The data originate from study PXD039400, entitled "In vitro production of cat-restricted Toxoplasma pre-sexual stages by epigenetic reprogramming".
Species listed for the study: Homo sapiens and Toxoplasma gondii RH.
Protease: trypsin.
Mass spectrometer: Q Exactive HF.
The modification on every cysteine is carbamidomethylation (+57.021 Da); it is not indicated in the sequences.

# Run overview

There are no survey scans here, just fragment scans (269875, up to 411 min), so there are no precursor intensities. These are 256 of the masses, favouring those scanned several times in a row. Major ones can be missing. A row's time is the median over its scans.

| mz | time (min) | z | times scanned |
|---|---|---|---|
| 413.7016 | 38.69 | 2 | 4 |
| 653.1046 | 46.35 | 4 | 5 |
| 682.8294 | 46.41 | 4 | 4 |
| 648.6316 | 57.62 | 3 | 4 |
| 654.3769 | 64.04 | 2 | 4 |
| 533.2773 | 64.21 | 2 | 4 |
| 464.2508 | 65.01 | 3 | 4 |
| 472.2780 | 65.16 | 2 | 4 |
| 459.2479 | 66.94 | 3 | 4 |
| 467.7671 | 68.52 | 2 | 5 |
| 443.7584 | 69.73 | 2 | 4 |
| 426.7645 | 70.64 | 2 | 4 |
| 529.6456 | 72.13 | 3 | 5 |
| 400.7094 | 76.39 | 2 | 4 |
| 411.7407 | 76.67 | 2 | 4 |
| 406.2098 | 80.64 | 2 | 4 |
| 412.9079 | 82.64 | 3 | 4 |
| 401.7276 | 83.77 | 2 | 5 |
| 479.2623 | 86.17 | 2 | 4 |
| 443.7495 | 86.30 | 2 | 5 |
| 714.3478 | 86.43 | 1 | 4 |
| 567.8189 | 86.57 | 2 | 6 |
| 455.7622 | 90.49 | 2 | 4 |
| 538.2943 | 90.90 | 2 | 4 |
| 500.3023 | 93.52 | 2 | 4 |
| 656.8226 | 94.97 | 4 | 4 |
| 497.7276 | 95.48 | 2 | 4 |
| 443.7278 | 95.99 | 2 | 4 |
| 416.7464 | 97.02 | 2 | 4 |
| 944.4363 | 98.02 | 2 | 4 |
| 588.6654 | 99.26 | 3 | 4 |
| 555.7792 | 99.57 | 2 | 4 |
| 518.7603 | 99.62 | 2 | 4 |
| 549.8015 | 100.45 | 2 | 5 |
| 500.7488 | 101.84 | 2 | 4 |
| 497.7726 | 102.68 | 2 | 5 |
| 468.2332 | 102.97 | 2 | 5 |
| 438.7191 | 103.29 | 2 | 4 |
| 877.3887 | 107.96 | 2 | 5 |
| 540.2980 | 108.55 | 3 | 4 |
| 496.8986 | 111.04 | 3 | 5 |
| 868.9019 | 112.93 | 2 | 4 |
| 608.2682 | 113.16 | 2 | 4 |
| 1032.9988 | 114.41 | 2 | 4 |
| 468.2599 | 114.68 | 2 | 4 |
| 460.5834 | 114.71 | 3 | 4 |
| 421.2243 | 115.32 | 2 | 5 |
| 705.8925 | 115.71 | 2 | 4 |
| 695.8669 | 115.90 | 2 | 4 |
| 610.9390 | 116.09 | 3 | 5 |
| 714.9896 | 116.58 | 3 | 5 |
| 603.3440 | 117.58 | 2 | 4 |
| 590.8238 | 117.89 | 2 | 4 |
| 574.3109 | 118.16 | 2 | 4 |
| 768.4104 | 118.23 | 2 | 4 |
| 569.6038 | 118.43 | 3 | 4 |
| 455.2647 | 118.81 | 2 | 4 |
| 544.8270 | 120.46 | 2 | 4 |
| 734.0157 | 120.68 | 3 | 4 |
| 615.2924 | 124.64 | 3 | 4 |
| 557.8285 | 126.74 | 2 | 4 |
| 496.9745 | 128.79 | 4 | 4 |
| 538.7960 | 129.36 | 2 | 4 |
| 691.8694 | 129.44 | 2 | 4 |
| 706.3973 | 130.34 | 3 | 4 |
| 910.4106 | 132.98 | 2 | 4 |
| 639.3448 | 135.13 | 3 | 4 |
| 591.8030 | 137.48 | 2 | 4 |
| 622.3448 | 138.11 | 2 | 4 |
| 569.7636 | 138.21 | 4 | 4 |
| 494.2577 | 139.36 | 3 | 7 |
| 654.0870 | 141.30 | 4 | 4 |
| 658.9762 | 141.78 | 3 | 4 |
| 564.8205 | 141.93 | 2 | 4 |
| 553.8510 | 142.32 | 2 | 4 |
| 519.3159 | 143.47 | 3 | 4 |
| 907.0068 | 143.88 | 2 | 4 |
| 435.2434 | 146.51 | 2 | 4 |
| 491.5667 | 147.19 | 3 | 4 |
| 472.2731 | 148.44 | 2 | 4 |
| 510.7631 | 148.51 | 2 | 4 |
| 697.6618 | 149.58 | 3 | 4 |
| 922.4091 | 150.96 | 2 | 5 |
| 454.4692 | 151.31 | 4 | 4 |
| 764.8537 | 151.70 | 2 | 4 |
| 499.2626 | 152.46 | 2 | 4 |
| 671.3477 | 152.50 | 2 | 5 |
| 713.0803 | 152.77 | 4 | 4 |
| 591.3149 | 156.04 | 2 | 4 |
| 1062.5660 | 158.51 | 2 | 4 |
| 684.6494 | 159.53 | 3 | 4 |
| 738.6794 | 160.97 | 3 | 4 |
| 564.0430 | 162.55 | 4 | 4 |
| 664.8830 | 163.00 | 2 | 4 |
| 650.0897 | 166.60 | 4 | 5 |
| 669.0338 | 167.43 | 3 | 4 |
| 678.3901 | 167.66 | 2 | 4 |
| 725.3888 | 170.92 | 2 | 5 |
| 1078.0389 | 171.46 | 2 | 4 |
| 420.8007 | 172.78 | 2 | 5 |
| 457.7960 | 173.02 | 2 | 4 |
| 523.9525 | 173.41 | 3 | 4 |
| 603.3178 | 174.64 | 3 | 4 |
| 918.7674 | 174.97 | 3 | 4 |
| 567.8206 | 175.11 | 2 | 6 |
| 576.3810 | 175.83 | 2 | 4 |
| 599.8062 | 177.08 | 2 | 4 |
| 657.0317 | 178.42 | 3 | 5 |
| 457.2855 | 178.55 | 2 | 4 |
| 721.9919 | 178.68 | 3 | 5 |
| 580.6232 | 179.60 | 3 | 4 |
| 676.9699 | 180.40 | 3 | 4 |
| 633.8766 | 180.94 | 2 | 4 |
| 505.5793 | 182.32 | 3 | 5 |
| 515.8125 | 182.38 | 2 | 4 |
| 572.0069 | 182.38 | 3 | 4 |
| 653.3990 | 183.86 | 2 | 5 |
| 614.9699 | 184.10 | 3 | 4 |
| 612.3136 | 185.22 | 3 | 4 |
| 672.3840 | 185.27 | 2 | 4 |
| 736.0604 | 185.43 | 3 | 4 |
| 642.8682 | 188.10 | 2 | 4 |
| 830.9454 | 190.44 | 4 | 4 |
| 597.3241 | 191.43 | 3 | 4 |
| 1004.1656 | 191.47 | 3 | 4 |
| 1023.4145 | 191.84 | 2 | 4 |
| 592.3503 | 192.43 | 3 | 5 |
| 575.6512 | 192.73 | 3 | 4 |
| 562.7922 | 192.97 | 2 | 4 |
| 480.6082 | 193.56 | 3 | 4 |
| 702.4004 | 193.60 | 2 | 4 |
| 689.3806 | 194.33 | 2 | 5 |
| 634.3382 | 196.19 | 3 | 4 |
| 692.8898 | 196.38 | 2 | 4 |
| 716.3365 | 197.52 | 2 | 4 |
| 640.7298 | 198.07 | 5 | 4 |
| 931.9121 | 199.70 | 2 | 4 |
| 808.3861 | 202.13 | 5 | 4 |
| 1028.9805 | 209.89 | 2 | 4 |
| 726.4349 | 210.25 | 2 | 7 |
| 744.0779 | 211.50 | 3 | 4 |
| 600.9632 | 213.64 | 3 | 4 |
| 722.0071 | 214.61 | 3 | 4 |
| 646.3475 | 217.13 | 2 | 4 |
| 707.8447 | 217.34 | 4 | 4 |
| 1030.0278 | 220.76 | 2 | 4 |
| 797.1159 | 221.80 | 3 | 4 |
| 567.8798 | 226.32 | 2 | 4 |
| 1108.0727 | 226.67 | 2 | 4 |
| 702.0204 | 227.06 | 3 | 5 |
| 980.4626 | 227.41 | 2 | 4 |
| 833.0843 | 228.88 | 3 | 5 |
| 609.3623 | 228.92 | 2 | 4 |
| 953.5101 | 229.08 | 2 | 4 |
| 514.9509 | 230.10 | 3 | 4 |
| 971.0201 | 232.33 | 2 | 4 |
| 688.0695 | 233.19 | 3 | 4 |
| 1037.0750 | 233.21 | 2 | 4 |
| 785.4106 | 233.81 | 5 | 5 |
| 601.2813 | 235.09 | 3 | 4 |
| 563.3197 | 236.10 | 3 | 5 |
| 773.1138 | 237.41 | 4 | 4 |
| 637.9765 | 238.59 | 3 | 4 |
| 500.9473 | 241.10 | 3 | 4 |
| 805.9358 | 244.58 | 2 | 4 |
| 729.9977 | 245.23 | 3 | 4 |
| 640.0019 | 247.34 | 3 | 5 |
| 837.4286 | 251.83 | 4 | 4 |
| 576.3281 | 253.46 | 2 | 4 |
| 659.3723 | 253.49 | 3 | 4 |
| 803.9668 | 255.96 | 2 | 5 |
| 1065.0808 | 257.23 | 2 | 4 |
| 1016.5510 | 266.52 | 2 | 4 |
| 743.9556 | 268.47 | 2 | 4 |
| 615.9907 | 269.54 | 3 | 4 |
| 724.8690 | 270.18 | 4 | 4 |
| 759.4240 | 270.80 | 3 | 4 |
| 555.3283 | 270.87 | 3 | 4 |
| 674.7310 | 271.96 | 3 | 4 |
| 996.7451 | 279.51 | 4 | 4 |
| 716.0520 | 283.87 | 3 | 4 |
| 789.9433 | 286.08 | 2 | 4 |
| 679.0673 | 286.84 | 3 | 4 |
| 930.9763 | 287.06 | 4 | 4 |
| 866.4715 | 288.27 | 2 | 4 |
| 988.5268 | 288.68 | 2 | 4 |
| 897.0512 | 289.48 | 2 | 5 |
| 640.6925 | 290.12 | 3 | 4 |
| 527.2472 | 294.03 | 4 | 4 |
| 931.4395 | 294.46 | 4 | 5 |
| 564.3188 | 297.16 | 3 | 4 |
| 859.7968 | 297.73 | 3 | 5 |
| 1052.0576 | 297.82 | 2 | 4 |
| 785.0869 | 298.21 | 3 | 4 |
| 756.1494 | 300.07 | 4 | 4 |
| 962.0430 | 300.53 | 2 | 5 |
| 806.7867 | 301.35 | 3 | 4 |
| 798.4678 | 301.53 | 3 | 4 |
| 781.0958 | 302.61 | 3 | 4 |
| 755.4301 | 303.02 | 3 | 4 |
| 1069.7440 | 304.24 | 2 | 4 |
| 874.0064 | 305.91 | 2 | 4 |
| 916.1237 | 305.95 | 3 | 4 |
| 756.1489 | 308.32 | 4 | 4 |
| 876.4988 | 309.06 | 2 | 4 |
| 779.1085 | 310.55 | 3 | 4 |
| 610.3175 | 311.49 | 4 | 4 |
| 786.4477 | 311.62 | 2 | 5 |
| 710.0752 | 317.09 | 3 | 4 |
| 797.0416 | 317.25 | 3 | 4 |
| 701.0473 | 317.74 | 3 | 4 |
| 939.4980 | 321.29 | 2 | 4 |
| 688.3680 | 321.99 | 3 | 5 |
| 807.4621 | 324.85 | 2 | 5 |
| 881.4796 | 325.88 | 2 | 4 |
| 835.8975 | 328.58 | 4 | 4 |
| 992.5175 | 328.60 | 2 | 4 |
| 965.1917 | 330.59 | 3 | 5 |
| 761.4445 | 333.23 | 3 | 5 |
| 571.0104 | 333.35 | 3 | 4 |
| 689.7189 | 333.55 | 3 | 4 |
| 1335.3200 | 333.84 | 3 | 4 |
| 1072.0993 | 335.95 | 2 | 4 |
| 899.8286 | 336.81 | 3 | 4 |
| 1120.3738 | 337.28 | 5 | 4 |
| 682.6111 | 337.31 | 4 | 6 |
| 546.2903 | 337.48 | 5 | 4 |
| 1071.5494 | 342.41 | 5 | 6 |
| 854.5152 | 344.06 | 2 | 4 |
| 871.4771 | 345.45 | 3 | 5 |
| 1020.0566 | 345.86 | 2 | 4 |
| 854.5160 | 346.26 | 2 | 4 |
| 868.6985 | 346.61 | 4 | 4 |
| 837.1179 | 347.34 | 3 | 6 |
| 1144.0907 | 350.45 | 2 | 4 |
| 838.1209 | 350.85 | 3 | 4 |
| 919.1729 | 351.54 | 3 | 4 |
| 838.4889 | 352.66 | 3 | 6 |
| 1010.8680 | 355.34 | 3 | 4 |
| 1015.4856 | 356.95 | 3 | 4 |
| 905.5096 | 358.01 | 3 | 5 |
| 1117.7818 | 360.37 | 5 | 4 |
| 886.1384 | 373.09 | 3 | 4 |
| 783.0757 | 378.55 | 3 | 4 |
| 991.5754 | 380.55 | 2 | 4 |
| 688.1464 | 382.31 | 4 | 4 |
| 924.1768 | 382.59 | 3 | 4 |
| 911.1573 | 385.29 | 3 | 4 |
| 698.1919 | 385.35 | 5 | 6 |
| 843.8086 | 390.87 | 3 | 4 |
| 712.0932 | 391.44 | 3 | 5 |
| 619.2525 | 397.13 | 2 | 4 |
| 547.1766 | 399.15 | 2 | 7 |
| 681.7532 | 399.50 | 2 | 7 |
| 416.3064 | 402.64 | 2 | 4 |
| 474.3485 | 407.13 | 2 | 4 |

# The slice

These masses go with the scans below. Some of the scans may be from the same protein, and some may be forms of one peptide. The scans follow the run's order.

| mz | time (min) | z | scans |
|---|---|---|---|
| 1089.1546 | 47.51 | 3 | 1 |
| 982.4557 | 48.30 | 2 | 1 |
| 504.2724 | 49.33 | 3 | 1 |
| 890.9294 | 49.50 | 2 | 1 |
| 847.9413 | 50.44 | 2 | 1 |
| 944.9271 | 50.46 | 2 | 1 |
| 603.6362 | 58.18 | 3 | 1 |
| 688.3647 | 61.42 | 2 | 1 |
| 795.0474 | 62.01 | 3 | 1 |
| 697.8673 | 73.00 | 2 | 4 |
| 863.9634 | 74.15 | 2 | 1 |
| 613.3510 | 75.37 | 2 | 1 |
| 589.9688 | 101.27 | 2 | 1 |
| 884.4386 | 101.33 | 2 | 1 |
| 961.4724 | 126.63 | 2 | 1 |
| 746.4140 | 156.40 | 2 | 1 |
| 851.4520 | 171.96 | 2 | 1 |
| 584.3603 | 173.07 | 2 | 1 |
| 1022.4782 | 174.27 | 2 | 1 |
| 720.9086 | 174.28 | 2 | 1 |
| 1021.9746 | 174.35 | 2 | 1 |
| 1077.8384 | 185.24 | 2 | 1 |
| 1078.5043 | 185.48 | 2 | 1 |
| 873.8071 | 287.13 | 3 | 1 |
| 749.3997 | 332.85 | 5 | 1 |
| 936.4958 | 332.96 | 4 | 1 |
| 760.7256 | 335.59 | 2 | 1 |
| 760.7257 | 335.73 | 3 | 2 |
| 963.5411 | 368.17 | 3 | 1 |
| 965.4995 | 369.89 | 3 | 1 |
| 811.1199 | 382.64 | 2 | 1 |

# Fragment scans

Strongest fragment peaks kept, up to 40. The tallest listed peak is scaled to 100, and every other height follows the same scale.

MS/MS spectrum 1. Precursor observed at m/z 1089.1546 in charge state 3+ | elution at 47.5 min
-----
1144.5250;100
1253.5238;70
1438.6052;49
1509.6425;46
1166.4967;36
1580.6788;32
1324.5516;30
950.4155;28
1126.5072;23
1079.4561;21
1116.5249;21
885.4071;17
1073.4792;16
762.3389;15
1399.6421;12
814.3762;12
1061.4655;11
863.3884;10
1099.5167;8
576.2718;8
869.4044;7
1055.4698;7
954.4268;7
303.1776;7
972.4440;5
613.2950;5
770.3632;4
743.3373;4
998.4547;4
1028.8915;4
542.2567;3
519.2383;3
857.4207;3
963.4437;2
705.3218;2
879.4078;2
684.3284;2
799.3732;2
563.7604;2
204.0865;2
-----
Assigned peaks: y3 303.1776, b11-H2O++ 563.7604, y6 576.2718, y7 705.3218, b6 743.3373, y8 762.3389, b16-H2O++ 770.3632, b17-NH3++ 799.3732, b7 814.3762, y9 863.3884, b8 885.4071, y10 950.4155, b9-H2O 954.4268, b9 972.4440, b22-NH3++ 998.4547, b10-H2O 1055.4698, y24++ 1061.4655, b10 1073.4792, y11 1079.4561, a11 1116.5249, b11-H2O 1126.5072, b11 1144.5250, y12 1166.4967, y13 1253.5238, y14 1324.5516, b14 1399.6421, y15 1438.6052, y16 1509.6425, y17 1580.6788
Best candidate: QREEEAAASTAPSASAGAAANASSESTGESADGAR
ID confidence: high
Source protein: HECT-type E3 ubiquitin transferase (BN1205_050260, A0A0F7UT05, Toxoplasma gondii)

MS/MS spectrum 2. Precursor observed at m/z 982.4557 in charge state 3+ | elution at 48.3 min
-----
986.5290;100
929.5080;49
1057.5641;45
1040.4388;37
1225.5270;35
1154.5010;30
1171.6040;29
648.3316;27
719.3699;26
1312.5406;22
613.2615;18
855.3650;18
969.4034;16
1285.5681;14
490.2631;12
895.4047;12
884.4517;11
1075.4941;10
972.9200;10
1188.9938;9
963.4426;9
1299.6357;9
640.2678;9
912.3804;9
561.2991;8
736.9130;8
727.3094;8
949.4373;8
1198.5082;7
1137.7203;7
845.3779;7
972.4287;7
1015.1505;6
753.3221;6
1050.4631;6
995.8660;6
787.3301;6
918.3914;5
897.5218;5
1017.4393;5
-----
Assigned peaks: y6 490.2631, y7 561.2991, b14++ 613.2615, b7 640.2678, y8 648.3316, y9 719.3699, b8 727.3094, b9 855.3650, b10 912.3804, y11 929.5080, b11 969.4034, y12 986.5290, b12 1040.4388, y13 1057.5641, y14 1171.6040, b14 1225.5270, b15 1312.5406
Best candidate: HAAASSDSQGGANASTSGSQNAGPLASAGGTGAK as its M+2 isotope
ID confidence: fairly high
Source protein: HECT-type E3 ubiquitin transferase (BN1205_050260, A0A0F7UT05, Toxoplasma gondii)

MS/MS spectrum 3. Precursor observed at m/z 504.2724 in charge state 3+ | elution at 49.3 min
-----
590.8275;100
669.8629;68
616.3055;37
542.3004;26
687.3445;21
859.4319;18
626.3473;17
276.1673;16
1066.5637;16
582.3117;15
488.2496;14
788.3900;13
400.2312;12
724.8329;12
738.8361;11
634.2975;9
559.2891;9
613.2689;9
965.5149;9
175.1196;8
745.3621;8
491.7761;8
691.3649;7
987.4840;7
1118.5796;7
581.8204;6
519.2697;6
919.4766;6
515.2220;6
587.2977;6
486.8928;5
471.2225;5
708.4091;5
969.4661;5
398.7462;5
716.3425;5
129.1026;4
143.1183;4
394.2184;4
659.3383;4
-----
Assigned peaks: y1 175.1196, y7++ 398.7462, y9++ 491.7761, y10++ 542.3004, y11-H2O++ 581.8204, y11-NH3++ 582.3117, y11++ 590.8275, y12++ 626.3473, y13++ 669.8629, y9-NH3 965.5149, y10-NH3 1066.5637
Best candidate: ATSAPTGEAPRPSLR
ID confidence: high
Source protein: HECT-type E3 ubiquitin transferase (BN1205_050260, A0A0F7UT05, Toxoplasma gondii)

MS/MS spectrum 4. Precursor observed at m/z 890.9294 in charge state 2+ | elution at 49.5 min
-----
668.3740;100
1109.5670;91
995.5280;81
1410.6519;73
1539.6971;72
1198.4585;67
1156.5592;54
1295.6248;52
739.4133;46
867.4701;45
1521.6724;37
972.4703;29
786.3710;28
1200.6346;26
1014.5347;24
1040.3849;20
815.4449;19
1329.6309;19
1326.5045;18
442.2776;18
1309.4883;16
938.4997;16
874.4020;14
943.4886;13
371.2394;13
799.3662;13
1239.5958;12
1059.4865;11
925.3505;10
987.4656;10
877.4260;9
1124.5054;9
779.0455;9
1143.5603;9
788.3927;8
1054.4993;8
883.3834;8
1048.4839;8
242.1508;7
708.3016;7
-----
Assigned peaks: b2 242.1508, y3 371.2394, y4 442.2776, y6 668.3740, y7 739.4133, y8 867.4701, y9 938.4997, y10 995.5280, y11 1109.5670, y13 1295.6248, y14 1410.6519, y15-H2O 1521.6724, y15 1539.6971
Best candidate: LQEN[Deamidated]GENGAQAPEAPVR
ID confidence: high
Source protein: HECT-type E3 ubiquitin transferase (BN1205_050260, A0A0F7UT05, Toxoplasma gondii)

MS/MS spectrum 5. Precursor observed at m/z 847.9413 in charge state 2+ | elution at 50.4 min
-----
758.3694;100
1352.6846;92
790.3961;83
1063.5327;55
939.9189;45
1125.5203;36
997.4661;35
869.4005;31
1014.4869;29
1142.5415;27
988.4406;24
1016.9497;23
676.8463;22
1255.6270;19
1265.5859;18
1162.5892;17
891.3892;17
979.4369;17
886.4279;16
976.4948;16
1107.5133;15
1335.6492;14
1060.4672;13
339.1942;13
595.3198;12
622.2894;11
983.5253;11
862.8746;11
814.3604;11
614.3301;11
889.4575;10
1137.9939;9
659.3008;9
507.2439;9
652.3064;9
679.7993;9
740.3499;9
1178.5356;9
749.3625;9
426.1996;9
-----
Assigned peaks: internal-PLQQQ 595.3198, y12++ 676.8463, y7 758.3694, y8-NH3 869.4005, y8 886.4279, y9-NH3 997.4661, y9 1014.4869, y10-NH3 1125.5203, y10 1142.5415, y11 1255.6270, y12-NH3 1335.6492, y12 1352.6846
Best candidate: LASAPLQQQPEQGEAK
ID confidence: fairly high
Source protein: HECT-type E3 ubiquitin transferase (BN1205_050260, A0A0F7UT05, Toxoplasma gondii)
Likely co-fragmented peptide: AAGSGSTVSSVPSVSSGEK/2 at m/z 847.42, with y5 507.2439, y8 790.3961, y10 976.4948, y11 1063.5327, y12 1162.5892

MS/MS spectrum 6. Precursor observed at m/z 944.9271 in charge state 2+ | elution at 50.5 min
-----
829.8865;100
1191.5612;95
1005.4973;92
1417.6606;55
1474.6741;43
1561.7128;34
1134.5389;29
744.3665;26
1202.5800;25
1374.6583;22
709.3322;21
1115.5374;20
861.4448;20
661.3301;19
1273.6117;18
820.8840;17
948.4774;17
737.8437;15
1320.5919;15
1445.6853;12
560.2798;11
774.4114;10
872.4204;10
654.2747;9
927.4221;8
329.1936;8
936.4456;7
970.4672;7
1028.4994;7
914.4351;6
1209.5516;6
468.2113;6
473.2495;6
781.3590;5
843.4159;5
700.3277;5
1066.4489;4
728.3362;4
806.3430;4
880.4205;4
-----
Assigned peaks: y3 329.1936, internal-PSGPE 468.2113, y5 473.2495, y6 560.2798, y7 661.3301, y15-H2O++ 700.3277, y15++ 709.3322, y16++ 737.8437, y8 774.4114, y17++ 781.3590, y18-H2O++ 820.8840, y18++ 829.8865, y9 861.4448, y10 948.4774, y11 1005.4973, y12 1134.5389, y13 1191.5612, y15 1417.6606, y16 1474.6741, y17 1561.7128
Best candidate: ETPSGPEGEGSSLTSGSPGR
ID confidence: fairly high
Source protein: HECT-type E3 ubiquitin transferase (BN1205_050260, A0A0F7UT05, Toxoplasma gondii)

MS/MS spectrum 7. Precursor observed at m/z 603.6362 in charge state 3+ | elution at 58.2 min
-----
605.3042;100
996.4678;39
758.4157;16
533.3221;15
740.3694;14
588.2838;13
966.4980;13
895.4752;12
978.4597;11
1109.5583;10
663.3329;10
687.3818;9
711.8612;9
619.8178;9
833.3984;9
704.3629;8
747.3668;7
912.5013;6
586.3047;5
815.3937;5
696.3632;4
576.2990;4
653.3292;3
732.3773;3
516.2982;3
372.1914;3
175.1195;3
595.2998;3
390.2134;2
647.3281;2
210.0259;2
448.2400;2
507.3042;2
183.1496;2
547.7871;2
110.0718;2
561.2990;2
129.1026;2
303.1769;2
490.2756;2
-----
Assigned peaks: Imm-H 110.0718, y1 175.1195, y9++ 448.2400, y12++ 547.7871, y13++ 576.2990, y14++ 619.8178, y15++ 663.3329, y7 687.3818, y16++ 711.8612, y17++ 740.3694, y8 758.4157, y9 895.4752, y10 966.4980
Best candidate: ESLGPSSGGAAHAVAEAAAR
ID confidence: high
Source protein: HECT-type E3 ubiquitin transferase (BN1205_050260, A0A0F7UT05, Toxoplasma gondii)

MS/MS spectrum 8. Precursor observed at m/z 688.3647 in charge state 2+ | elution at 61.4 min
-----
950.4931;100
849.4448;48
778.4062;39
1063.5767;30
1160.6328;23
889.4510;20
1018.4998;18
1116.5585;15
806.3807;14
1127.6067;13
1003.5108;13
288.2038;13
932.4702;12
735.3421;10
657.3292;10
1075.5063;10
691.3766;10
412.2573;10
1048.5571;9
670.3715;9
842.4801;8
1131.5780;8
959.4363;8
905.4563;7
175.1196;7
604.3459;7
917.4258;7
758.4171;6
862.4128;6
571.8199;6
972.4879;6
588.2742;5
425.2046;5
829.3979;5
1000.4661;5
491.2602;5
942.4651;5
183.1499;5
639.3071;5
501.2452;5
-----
Assigned peaks: y1 175.1196, y5 491.2602, y12-H2O++ 571.8199, y6 604.3459, y7 691.3766, y8 778.4062, y9 849.4448, y10 950.4931, y11 1063.5767, y12 1160.6328
Best candidate: SGAPLTASSLASASR
ID confidence: high
Source protein: HECT-type E3 ubiquitin transferase (BN1205_050260, A0A0F7UT05, Toxoplasma gondii)

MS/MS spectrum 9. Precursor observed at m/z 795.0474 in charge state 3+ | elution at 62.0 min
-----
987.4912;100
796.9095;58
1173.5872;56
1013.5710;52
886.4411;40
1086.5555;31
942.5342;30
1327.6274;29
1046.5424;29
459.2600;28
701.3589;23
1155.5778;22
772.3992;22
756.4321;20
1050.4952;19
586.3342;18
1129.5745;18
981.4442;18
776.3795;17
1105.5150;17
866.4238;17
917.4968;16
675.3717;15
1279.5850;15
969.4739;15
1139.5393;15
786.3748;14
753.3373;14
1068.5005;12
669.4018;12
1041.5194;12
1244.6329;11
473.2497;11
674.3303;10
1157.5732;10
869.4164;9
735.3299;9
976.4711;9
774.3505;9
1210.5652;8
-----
Assigned peaks: y5 473.2497, y6 586.3342, y7 701.3589, b9-H2O 735.3299, b9 753.3373, y8 772.3992, b10 866.4238, y9-NH3 869.4164, y9 886.4411, y10-H2O 969.4739, b11 981.4442, y10 987.4912, y11 1086.5555, y12-H2O 1155.5778, y12 1173.5872, b14 1210.5652, y13 1244.6329, b15-H2O 1279.5850
Best candidate: GGSGHQAGTLDSAASVTNADLSGPGR
ID confidence: fairly high
Source protein: HECT-type E3 ubiquitin transferase (BN1205_050260, A0A0F7UT05, Toxoplasma gondii)
Likely co-fragmented peptide: SVSSNVASVSPIPAGSK/2 at m/z 793.93, with y5 459.2600, y7 669.4018, y8 756.4321, y10 942.5342, y11 1013.5710

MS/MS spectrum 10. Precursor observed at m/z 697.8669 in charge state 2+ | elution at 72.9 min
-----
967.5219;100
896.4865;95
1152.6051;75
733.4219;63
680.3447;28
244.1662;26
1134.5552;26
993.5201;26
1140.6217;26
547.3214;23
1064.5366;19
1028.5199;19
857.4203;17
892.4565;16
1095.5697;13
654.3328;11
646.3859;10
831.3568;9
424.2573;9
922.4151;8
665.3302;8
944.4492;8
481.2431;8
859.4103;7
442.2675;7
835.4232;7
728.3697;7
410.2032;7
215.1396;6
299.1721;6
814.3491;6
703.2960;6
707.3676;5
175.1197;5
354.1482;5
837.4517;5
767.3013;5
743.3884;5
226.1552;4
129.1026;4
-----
Assigned peaks: y1 175.1197, a2 215.1396, internal-LGQ 299.1721, b4-H2O 410.2032, b5-H2O 481.2431, y5 547.3214, y6 646.3859, y7 733.4219, y8 896.4865, y9 967.5219, y11 1152.6051
Best candidate: ELGQAYSVGLTTR
ID confidence: high
Source protein: HECT-type E3 ubiquitin transferase (BN1205_050260, A0A0F7UT05, Toxoplasma gondii)

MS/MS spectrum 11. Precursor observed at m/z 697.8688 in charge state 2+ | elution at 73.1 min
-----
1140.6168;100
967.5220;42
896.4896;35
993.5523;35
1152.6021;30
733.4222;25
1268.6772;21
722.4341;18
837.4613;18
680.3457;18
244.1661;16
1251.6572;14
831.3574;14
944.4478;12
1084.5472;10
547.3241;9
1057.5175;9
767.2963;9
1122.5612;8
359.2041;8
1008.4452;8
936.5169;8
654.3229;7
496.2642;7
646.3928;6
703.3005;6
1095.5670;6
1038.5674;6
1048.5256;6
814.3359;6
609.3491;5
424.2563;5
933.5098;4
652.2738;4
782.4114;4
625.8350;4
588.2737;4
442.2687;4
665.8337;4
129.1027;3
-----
The same precursor as scan 10 and at about the same time. Shared peaks include that scan's y5, y6, y7, y8, y9 and y11.
Assigned peaks: y3-H2O 359.2041, y5 547.3241, y6 646.3928, y7 733.4222, y8 896.4896, y9 967.5220, y10 1095.5670, y11 1152.6021
Best candidate: ELGQAYSVGLTTR
ID confidence: high
Source protein: HECT-type E3 ubiquitin transferase (BN1205_050260, A0A0F7UT05, Toxoplasma gondii)

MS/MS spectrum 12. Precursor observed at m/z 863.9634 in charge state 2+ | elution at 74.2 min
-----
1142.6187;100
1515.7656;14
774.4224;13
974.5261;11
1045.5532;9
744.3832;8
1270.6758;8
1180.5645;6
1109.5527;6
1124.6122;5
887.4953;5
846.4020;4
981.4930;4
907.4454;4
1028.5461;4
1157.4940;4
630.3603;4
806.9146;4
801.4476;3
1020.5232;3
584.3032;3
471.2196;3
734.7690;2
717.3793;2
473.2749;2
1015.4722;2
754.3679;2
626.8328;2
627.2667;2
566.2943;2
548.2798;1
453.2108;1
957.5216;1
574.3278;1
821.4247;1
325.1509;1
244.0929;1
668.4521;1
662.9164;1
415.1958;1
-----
Assigned peaks: internal-PSGTQ 471.2196, b6-H2O 566.2943, b6 584.3032, y13-H2O++ 626.8328, y6 630.3603, y7 717.3793, y8 774.4224, y17++ 806.9146, b9-H2O 821.4247, y9 887.4953, y10 974.5261, y11-NH3 1028.5461, y11 1045.5532, y12-H2O 1124.6122, y12 1142.6187, y13 1270.6758, y16 1515.7656
Best candidate: LPSGTQPASLGSPLASSR as its M+1 isotope
ID confidence: high
Source protein: HECT-type E3 ubiquitin transferase (BN1205_050260, A0A0F7UT05, Toxoplasma gondii)

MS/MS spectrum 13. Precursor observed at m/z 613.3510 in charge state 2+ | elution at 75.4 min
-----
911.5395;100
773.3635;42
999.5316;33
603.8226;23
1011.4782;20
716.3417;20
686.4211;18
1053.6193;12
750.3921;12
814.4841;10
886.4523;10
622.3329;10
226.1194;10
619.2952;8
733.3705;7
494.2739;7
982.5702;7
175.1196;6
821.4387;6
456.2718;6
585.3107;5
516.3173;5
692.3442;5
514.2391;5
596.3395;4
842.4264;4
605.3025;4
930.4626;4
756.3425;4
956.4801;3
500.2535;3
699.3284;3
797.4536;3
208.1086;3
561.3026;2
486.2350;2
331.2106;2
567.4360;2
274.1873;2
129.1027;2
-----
Assigned peaks: y1 175.1196, b3-H2O 226.1194, y8++ 456.2718, y4 516.3173, y6 686.4211, y7-NH3 797.4536, y7 814.4841, y8 911.5395, y9 982.5702, y10 1053.6193
Best candidate: ATAAPQAVLLDR
ID confidence: high
Source protein: HECT-type E3 ubiquitin transferase (BN1205_050260, A0A0F7UT05, Toxoplasma gondii)
Likely co-fragmented peptide: QPLLGPPESMR/2 at m/z 612.82, with y5 619.2952, y6 716.3417, y7 773.3635, y8 886.4523, y9 999.5316

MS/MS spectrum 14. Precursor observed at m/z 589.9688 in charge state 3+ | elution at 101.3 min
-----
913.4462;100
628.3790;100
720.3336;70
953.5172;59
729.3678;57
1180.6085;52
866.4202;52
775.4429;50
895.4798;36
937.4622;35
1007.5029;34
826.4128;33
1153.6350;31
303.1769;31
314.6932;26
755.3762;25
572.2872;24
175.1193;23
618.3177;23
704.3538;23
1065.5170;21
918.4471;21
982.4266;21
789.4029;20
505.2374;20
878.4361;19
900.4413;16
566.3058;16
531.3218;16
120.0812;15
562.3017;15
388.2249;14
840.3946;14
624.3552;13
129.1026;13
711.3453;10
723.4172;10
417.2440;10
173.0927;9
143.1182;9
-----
Assigned peaks: b2 173.0927, y1 175.1193, y2 303.1769, y4 505.2374, y10++ 562.3017, y5 618.3177, y6 755.3762, y14-NH3++ 789.4029, y7 826.4128, y8 913.4462, y11 1180.6085
Best candidate: TAVWEGPISAHISDQR as its M+1 isotope
ID confidence: high
Source protein: HECT-type E3 ubiquitin transferase (BN1205_050260, A0A0F7UT05, Toxoplasma gondii)

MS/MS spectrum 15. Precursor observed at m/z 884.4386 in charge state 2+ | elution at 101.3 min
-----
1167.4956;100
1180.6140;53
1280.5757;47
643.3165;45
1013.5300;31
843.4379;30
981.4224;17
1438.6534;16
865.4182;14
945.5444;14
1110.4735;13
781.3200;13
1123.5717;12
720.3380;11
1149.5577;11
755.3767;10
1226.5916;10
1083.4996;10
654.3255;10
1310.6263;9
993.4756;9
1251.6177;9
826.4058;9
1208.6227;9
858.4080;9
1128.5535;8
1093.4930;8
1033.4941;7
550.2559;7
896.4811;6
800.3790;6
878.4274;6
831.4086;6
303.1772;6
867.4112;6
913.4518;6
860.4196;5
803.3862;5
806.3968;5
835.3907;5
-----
Assigned peaks: y2 303.1772, y6 755.3767, y7 826.4058, y8 913.4518, y10 1123.5717, b11 1149.5577, y11 1180.6140
Best candidate: TAVWEGPISAHISDQR as its M+1 isotope
ID confidence: medium
Source protein: HECT-type E3 ubiquitin transferase (BN1205_050260, A0A0F7UT05, Toxoplasma gondii), if the peptide is right

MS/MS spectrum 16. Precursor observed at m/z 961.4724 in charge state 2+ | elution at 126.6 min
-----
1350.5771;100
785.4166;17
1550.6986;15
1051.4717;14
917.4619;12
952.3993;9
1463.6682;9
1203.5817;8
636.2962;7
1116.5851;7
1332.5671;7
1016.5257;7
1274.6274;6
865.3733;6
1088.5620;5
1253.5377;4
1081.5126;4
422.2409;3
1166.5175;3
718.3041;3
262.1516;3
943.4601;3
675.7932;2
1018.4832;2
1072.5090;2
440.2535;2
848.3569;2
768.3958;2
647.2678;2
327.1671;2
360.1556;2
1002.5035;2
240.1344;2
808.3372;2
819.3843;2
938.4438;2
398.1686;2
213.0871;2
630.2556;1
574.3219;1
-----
Assigned peaks: b3-H2O 240.1344, y2 262.1516, y3-NH3 360.1556, b5-H2O 440.2535, y6 636.2962, y14++ 675.7932, y8 808.3372, y9 865.3733, y10 952.3993, y11 1051.4717, y13 1253.5377, y14-H2O 1332.5671, y14 1350.5771, y15 1463.6682, y16 1550.6986
Best candidate: GSLLSLPSDVSGGDTGTDSR as its M+1 isotope
ID confidence: fairly high
Source protein: HECT-type E3 ubiquitin transferase (BN1205_050260, A0A0F7UT05, Toxoplasma gondii)

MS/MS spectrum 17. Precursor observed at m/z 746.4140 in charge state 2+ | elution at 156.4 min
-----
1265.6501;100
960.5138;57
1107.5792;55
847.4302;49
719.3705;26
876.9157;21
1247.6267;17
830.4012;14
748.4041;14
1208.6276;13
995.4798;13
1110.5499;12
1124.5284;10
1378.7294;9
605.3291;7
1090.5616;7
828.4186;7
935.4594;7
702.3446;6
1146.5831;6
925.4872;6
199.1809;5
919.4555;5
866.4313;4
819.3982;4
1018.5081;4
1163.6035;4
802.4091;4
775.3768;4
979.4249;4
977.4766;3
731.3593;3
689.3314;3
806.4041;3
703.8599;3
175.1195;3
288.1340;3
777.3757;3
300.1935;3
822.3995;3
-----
Assigned peaks: y1 175.1195, a2 199.1809, y5 605.3291, y6-NH3 702.3446, y6 719.3705, y7-NH3 830.4012, y7 847.4302, y8 960.5138, y9-NH3 1090.5616, y9 1107.5792, y10 1208.6276, y11 1265.6501, y12 1378.7294
Best candidate: LLGTFLQNSETLR
ID confidence: high
Source protein: HECT-type E3 ubiquitin transferase (BN1205_050260, A0A0F7UT05, Toxoplasma gondii)

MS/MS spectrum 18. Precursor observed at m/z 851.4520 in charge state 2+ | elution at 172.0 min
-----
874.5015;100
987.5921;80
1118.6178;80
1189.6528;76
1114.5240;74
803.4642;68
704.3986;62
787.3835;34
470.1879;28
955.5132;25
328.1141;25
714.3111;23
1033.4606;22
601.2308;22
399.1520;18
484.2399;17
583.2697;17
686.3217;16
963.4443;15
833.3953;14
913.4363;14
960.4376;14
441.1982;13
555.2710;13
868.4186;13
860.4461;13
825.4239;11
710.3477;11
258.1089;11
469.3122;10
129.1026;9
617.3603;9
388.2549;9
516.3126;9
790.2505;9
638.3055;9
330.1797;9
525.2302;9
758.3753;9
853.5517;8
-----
Assigned peaks: y1-H2O 129.1026, internal-DAA 258.1089, internal-PDD 328.1141, y4 388.2549, internal-PDDA 399.1520, b4 441.1982, internal-PDDAA 470.1879, y6 516.3126, b6 583.2697, internal-PDDAAM 601.2308, y7 617.3603, y8 704.3986, b7 714.3111, y9 803.4642, y10 874.5015, y11 987.5921, y12 1118.6178, y13 1189.6528
Best candidate: LPDDAAMLAVSTGALGAK as its M+1 isotope
ID confidence: high
Source protein: HECT-type E3 ubiquitin transferase (BN1205_050260, A0A0F7UT05, Toxoplasma gondii)

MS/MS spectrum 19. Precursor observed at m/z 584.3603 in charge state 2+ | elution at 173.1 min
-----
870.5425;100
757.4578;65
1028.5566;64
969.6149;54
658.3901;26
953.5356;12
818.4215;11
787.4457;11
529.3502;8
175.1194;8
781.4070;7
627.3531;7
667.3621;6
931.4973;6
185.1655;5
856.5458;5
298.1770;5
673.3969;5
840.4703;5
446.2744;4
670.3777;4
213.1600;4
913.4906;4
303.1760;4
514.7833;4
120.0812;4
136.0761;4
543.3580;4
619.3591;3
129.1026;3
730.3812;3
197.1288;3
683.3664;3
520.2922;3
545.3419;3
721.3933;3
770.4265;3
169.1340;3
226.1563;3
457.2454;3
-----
Assigned peaks: internal-PV-CO 169.1340, y1 175.1194, internal-VL-CO 185.1655, internal-PV 197.1288, internal-VL 213.1600, b3 298.1770, y4 529.3502, y5 658.3901, y6 757.4578, y7 870.5425, y8 969.6149
Best candidate: TPVLVEQILR
ID confidence: high
Source protein: HECT-type E3 ubiquitin transferase (BN1205_050260, A0A0F7UT05, Toxoplasma gondii)

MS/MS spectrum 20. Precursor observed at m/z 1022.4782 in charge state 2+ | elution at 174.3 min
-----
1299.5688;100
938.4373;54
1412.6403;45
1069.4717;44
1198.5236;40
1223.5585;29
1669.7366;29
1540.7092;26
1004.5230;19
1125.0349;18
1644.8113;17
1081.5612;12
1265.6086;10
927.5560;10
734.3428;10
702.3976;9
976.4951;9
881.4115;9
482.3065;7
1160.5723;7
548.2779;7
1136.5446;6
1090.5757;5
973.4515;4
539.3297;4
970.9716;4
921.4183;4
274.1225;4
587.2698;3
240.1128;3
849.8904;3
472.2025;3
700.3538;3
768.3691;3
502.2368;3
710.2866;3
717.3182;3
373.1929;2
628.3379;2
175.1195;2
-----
Assigned peaks: y1 175.1195, b3 274.1225, b4 373.1929, b5 502.2368, y5 548.2779, y7-NH3 717.3182, y7 734.3428, y8 881.4115, y9-NH3 921.4183, y9 938.4373, b9 973.4515, y10 1069.4717, y11 1198.5236, y12 1299.5688, y13 1412.6403, y14 1540.7092, y15 1669.7366
Best candidate: AAMVEQLTEMGFGESSAQR as its M+2 isotope
ID confidence: high
Source protein: HECT-type E3 ubiquitin transferase (BN1205_050260, A0A0F7UT05, Toxoplasma gondii)

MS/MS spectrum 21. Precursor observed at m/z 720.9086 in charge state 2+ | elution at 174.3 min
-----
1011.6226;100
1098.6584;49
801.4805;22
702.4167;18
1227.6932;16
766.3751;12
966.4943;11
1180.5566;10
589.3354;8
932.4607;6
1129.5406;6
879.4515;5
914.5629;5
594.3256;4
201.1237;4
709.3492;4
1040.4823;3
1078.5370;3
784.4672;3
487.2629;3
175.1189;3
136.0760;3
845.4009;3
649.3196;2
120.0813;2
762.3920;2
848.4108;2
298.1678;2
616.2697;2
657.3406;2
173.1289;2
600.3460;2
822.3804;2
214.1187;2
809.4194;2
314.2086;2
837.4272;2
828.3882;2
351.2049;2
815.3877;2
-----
Assigned peaks: y1 175.1189, b3 214.1187, y5 589.3354, y6 702.4167, y7-NH3 784.4672, y7 801.4805, y8 914.5629, y9 1011.6226, y10 1098.6584, y11 1227.6932
Best candidate: AAAESPIVLAETLR
ID confidence: high
Source protein: HECT-type E3 ubiquitin transferase (BN1205_050260, A0A0F7UT05, Toxoplasma gondii)

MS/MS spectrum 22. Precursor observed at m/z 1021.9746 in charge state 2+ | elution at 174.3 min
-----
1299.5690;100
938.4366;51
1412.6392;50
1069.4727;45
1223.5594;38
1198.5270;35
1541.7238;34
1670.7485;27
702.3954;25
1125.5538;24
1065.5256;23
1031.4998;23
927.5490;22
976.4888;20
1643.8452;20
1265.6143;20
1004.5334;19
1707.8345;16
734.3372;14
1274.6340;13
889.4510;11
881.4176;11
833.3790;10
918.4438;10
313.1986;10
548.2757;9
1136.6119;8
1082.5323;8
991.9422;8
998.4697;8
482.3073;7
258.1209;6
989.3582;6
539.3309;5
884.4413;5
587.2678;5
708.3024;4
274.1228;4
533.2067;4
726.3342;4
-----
Assigned peaks: b3 274.1228, y5 548.2757, y7 734.3372, y8 881.4176, y9 938.4366, y10 1069.4727, y11 1198.5270, y12 1299.5690, y13 1412.6392
Best candidate: AAMVEQLTEMGFGESSAQR as its M+1 isotope
ID confidence: fairly high
Source protein: HECT-type E3 ubiquitin transferase (BN1205_050260, A0A0F7UT05, Toxoplasma gondii)

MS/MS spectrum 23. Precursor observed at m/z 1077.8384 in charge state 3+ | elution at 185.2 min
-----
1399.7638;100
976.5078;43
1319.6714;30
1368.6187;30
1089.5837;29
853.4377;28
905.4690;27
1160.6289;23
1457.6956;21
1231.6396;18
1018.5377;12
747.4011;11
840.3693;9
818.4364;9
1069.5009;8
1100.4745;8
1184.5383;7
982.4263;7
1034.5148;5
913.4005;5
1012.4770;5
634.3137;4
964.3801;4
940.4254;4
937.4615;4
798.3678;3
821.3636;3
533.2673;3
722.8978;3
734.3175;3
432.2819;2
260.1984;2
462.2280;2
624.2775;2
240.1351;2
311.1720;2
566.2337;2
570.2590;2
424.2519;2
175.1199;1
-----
Assigned peaks: y1 175.1199, internal-APA 240.1351, internal-APAA 311.1720, y4 462.2280, y5 533.2673, y6 634.3137, y7 747.4011, y8 818.4364, y9 905.4690, y10 976.5078, y11 1089.5837, b11 1100.4745, y12 1160.6289, y13 1231.6396, y15 1399.7638
Best candidate: SEGHSQTNSATGSGSADGEAPAAALASALTAETGR as its M+1 isotope
ID confidence: fairly high
Source protein: HECT-type E3 ubiquitin transferase (BN1205_050260, A0A0F7UT05, Toxoplasma gondii)

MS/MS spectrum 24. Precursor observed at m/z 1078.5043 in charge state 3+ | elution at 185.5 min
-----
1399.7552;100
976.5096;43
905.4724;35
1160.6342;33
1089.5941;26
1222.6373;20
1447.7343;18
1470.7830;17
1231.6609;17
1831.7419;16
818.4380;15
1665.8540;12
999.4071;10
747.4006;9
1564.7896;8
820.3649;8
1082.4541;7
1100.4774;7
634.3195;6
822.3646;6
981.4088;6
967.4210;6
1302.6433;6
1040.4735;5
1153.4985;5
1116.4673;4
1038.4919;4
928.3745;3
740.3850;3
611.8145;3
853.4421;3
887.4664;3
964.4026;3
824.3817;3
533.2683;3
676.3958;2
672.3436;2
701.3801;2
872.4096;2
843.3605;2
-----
Assigned peaks: y5 533.2683, y6 634.3195, y7 747.4006, y8 818.4380, y9-H2O 887.4664, y9 905.4724, b9 928.3745, y10 976.5096, b10-H2O 981.4088, b10 999.4071, b11-H2O 1082.4541, y11 1089.5941, b11 1100.4774, y12 1160.6342, y13 1231.6609, y15 1399.7552, y16 1470.7830, b20 1831.7419
Best candidate: SEGHSQTNSATGSGSADGEAPAAALASALTAETGR as its M+3 isotope
ID confidence: fairly high
Source protein: HECT-type E3 ubiquitin transferase (BN1205_050260, A0A0F7UT05, Toxoplasma gondii)

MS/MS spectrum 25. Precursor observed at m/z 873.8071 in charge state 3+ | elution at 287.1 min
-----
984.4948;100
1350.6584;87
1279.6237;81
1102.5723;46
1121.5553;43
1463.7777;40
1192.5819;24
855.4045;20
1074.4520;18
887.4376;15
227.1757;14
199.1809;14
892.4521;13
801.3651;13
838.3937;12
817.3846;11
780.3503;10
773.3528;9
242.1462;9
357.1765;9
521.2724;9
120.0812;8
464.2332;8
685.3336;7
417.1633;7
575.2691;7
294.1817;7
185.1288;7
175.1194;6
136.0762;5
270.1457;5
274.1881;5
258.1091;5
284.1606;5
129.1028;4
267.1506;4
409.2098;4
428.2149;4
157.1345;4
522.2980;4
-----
Assigned peaks: Imm-F 120.0812, y1-H2O 129.1028, Imm-Y 136.0762, internal-AL-CO 157.1345, internal-AL 185.1288, a2 199.1809, b2 227.1757, y4 464.2332, internal-PFYL 521.2724, y7 887.4376, y8 984.4948, y9 1121.5553, y10 1192.5819, y11 1279.6237, y12 1350.6584
Best candidate: LIVSTLSEEALLASAHPFYLSETK
ID confidence: fairly high
Source protein: HECT-type E3 ubiquitin transferase (BN1205_050260, A0A0F7UT05, Toxoplasma gondii)

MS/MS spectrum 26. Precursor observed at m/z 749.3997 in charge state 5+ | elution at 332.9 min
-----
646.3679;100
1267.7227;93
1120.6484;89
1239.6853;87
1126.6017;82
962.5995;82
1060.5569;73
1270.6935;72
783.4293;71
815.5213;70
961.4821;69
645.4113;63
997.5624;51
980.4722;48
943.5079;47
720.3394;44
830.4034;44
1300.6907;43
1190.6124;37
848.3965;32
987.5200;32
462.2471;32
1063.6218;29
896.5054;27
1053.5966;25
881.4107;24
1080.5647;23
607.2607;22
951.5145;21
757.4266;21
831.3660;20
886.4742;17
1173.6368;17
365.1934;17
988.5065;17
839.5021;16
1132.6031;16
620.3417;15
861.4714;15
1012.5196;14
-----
Assigned peaks: b4 365.1934, b5 462.2471, y10++ 620.3417, y5 646.3679, y6 783.4293, y7 896.5054, b28+++ 987.5200, y8 997.5624, y9 1126.6017, y10 1239.6853
Best candidate: VHGAPPPSAEEEENLRPLVPAEAILETLHPFVQR
ID confidence: fairly high
Source protein: HECT-type E3 ubiquitin transferase (BN1205_050260, A0A0F7UT05, Toxoplasma gondii)

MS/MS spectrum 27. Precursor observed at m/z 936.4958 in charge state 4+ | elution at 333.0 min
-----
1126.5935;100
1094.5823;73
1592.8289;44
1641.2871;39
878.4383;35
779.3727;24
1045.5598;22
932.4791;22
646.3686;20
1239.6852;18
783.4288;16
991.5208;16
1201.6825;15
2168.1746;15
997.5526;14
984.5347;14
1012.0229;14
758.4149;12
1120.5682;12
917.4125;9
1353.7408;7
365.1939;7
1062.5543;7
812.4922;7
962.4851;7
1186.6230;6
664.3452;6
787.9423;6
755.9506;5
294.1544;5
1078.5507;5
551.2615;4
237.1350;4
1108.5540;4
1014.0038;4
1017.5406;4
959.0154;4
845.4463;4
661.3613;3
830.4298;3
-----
Same neutral mass as scan 26, in a different charge state and at about the same time. Shared peaks include that scan's b4, y5, y6, y8, y9 and y10.
Assigned peaks: b2 237.1350, b3 294.1544, b4 365.1939, y5 646.3686, b15++ 779.3727, y6 783.4288, b18++ 962.4851, y8 997.5526, b19++ 1012.0229, y29+++ 1094.5823, y9 1126.5935, y10 1239.6852, y28++ 1592.8289
Best candidate: VHGAPPPSAEEEENLRPLVPAEAILETLHPFVQR
ID confidence: fairly high
Source protein: HECT-type E3 ubiquitin transferase (BN1205_050260, A0A0F7UT05, Toxoplasma gondii)

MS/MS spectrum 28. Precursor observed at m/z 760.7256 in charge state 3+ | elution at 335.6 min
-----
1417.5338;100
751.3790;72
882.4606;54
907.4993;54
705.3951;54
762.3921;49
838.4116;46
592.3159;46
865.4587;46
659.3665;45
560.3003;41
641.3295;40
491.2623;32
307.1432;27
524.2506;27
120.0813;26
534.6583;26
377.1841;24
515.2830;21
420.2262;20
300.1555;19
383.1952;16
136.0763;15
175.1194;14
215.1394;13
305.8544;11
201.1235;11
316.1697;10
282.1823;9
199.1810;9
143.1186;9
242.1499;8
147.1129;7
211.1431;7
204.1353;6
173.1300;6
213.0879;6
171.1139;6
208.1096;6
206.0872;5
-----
Assigned peaks: Imm-F 120.0813, y1 147.1129, b2-H2O 208.1096, internal-LT 215.1394, internal-QL 242.1499, y2 307.1432, b4-NH3 377.1841, y3 420.2262, y4 491.2623, b5-NH3 524.2506, y5 592.3159, internal-PPAFLD 641.3295, y6 705.3951, b7-H2O 751.3790, b8 882.4606
Best candidate: QPPAFLDLFTETSQLTALCK
ID confidence: fairly high
Source protein: HECT-type E3 ubiquitin transferase (BN1205_050260, A0A0F7UT05, Toxoplasma gondii)

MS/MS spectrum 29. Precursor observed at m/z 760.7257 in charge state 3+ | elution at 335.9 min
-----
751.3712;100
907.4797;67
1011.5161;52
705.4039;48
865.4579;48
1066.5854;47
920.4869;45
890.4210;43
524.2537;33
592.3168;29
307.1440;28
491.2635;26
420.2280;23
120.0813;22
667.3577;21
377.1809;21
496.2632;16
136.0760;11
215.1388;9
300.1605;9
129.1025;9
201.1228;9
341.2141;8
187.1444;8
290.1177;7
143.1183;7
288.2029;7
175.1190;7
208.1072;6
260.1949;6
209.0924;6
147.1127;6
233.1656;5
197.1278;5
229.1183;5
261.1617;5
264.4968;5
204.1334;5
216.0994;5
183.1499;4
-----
The same precursor as scan 28 and at about the same time. The peaks in common include scan 28's y1, y2, y3, y4, y5 and y6.
Assigned peaks: Imm-F 120.0813, y1-H2O 129.1025, y1 147.1127, internal-LT-CO 187.1444, internal-LT-H2O 197.1278, internal-LD-CO 201.1228, b2-H2O 208.1072, b2-NH3 209.0924, internal-LT 215.1388, internal-SQ 216.0994, internal-LD 229.1183, internal-FL-CO 233.1656, internal-FL 261.1617, y2-NH3 290.1177, y2 307.1440, b4-NH3 377.1809, y3 420.2280, y4 491.2635, b5-NH3 524.2537, y5 592.3168, y6 705.4039, b7-H2O 751.3712, b8-NH3 865.4579, y8 920.4869
Best candidate: QPPAFLDLFTETSQLTALCK
ID confidence: fairly high
Source protein: HECT-type E3 ubiquitin transferase (BN1205_050260, A0A0F7UT05, Toxoplasma gondii)

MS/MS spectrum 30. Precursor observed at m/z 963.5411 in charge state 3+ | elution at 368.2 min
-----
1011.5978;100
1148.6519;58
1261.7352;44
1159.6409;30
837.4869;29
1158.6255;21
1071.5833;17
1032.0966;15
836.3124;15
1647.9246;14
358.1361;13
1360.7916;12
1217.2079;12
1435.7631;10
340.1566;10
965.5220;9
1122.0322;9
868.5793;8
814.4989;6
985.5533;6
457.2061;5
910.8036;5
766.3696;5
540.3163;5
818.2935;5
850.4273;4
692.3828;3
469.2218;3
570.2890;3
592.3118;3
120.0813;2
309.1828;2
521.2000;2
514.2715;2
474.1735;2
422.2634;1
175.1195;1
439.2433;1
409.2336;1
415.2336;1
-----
Assigned peaks: Imm-F 120.0813, y1 175.1195, b3 358.1361, internal-IGPF 415.2336, b4 457.2061, b5 570.2890, y9 1011.5978, y10 1148.6519, y11 1261.7352, y12 1360.7916
Best candidate: NDQVLGSIGPFLSSLVLHPTGVQLLQR
ID confidence: fairly high
Source protein: HECT-type E3 ubiquitin transferase (BN1205_050260, A0A0F7UT05, Toxoplasma gondii)

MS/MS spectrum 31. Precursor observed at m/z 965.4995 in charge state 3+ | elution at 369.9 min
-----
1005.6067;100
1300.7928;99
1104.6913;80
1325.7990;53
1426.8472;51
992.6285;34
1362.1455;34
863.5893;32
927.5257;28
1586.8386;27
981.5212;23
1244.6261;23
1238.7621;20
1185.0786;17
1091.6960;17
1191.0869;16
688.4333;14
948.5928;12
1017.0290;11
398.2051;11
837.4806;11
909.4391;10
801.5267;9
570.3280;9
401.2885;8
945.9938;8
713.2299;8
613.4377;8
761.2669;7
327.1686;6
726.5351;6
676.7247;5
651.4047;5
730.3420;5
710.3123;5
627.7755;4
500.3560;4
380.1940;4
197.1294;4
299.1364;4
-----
Assigned peaks: b4-H2O 327.1686, internal-EHL 380.1940, b5-H2O 398.2051, y3 401.2885, y4 500.3560, y5 613.4377, y6 726.5351, y7 863.5893, y8 992.6285, y9 1091.6960, y10 1238.7621, y11 1325.7990, y12 1426.8472
Best candidate: SVASAVSSSSAASDTCTSFVEHLLVLLR
ID confidence: fairly high
Source protein: HECT-type E3 ubiquitin transferase (BN1205_050260, A0A0F7UT05, Toxoplasma gondii)

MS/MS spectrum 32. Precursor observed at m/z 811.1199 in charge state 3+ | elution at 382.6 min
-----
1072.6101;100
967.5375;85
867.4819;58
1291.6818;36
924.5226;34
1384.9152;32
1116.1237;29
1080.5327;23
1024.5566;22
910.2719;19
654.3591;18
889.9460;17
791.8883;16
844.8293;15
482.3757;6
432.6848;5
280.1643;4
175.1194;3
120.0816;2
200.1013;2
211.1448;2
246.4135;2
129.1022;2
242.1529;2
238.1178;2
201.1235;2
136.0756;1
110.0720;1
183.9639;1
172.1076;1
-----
Assigned peaks: Imm-F 120.0816, a2 172.1076, y1 175.1194, b2 200.1013, internal-LS 201.1235, internal-PL 211.1448, y10++ 654.3591, y14++ 867.4819, y16++ 967.5375, y18++ 1072.6101, y19++ 1116.1237
Best candidate: QASPLSLEALLPLFLFEETRR as its M+1 isotope
ID confidence: fairly high
Source protein: HECT-type E3 ubiquitin transferase (BN1205_050260, A0A0F7UT05, Toxoplasma gondii)

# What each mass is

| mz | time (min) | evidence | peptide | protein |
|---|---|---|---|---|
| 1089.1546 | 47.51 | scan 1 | QREEEAAASTAPSASAGAAANASSESTGESADGAR | HECT-type E3 ubiquitin transferase (A0A0F7UT05) |
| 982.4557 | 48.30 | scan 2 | HAAASSDSQGGANASTSGSQNAGPLASAGGTGAK as its M+2 isotope | HECT-type E3 ubiquitin transferase (A0A0F7UT05) |
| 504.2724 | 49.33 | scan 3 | ATSAPTGEAPRPSLR | HECT-type E3 ubiquitin transferase (A0A0F7UT05) |
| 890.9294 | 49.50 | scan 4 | LQEN[Deamidated]GENGAQAPEAPVR | HECT-type E3 ubiquitin transferase (A0A0F7UT05) |
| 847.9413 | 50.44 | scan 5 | LASAPLQQQPEQGEAK | HECT-type E3 ubiquitin transferase (A0A0F7UT05) |
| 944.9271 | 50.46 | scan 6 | ETPSGPEGEGSSLTSGSPGR | HECT-type E3 ubiquitin transferase (A0A0F7UT05) |
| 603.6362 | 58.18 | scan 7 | ESLGPSSGGAAHAVAEAAAR | HECT-type E3 ubiquitin transferase (A0A0F7UT05) |
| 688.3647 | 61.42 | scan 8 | SGAPLTASSLASASR | HECT-type E3 ubiquitin transferase (A0A0F7UT05) |
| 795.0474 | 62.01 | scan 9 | GGSGHQAGTLDSAASVTNADLSGPGR | HECT-type E3 ubiquitin transferase (A0A0F7UT05) |
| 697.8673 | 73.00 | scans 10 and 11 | ELGQAYSVGLTTR | HECT-type E3 ubiquitin transferase (A0A0F7UT05) |
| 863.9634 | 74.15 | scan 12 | LPSGTQPASLGSPLASSR as its M+1 isotope | HECT-type E3 ubiquitin transferase (A0A0F7UT05) |
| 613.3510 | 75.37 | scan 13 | ATAAPQAVLLDR | HECT-type E3 ubiquitin transferase (A0A0F7UT05) |
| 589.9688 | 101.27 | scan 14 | TAVWEGPISAHISDQR as its M+1 isotope | HECT-type E3 ubiquitin transferase (A0A0F7UT05) |
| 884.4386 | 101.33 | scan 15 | TAVWEGPISAHISDQR as its M+1 isotope (uncertain) | HECT-type E3 ubiquitin transferase (A0A0F7UT05), if the peptide is right |
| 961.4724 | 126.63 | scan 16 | GSLLSLPSDVSGGDTGTDSR as its M+1 isotope | HECT-type E3 ubiquitin transferase (A0A0F7UT05) |
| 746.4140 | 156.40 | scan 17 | LLGTFLQNSETLR | HECT-type E3 ubiquitin transferase (A0A0F7UT05) |
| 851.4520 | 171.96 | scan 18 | LPDDAAMLAVSTGALGAK as its M+1 isotope | HECT-type E3 ubiquitin transferase (A0A0F7UT05) |
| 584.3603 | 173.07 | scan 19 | TPVLVEQILR | HECT-type E3 ubiquitin transferase (A0A0F7UT05) |
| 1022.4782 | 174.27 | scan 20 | AAMVEQLTEMGFGESSAQR as its M+2 isotope | HECT-type E3 ubiquitin transferase (A0A0F7UT05) |
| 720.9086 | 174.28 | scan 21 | AAAESPIVLAETLR | HECT-type E3 ubiquitin transferase (A0A0F7UT05) |
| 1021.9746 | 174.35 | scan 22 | AAMVEQLTEMGFGESSAQR as its M+1 isotope | HECT-type E3 ubiquitin transferase (A0A0F7UT05) |
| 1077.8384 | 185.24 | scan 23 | SEGHSQTNSATGSGSADGEAPAAALASALTAETGR as its M+1 isotope | HECT-type E3 ubiquitin transferase (A0A0F7UT05) |
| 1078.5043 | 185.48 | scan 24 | SEGHSQTNSATGSGSADGEAPAAALASALTAETGR as its M+3 isotope | HECT-type E3 ubiquitin transferase (A0A0F7UT05) |
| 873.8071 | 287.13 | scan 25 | LIVSTLSEEALLASAHPFYLSETK | HECT-type E3 ubiquitin transferase (A0A0F7UT05) |
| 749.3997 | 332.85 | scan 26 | VHGAPPPSAEEEENLRPLVPAEAILETLHPFVQR | HECT-type E3 ubiquitin transferase (A0A0F7UT05) |
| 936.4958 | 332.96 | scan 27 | VHGAPPPSAEEEENLRPLVPAEAILETLHPFVQR | HECT-type E3 ubiquitin transferase (A0A0F7UT05) |
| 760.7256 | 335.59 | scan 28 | QPPAFLDLFTETSQLTALCK | HECT-type E3 ubiquitin transferase (A0A0F7UT05) |
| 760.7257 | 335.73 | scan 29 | QPPAFLDLFTETSQLTALCK | HECT-type E3 ubiquitin transferase (A0A0F7UT05) |
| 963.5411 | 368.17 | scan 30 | NDQVLGSIGPFLSSLVLHPTGVQLLQR | HECT-type E3 ubiquitin transferase (A0A0F7UT05) |
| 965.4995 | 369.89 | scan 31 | SVASAVSSSSAASDTCTSFVEHLLVLLR | HECT-type E3 ubiquitin transferase (A0A0F7UT05) |
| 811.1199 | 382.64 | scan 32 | QASPLSLEALLPLFLFEETRR as its M+1 isotope | HECT-type E3 ubiquitin transferase (A0A0F7UT05) |

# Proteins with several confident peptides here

- Scans 1, 2, 3, 4, 5, 6, 7, 8, 9, 10, 11, 12, 13, 14, 16, 17, 18, 19, 20, 21, 22, 23, 24, 25, 26, 27, 28, 29, 30, 31 and 32: 26 peptides of HECT-type E3 ubiquitin transferase (BN1205_050260, A0A0F7UT05, Toxoplasma gondii). These scans cover residues 921-940, 995-1021, 1135-1146, 1164-1191, 1250-1262, 1392-1404, 1589-1602, 1821-1841, 2022-2036, 2051-2067, 2110-2127, 2261-2279, 2300-2334, 2391-2425, 2442-2459, 2620-2635, 3024-3047, 3058-3077, 3264-3297, 3300-3319, 3375-3394, 3427-3441, 3579-3622, 3883-3898 and 4072-4097 of its 8143 residues. Scan 15 may belong here too.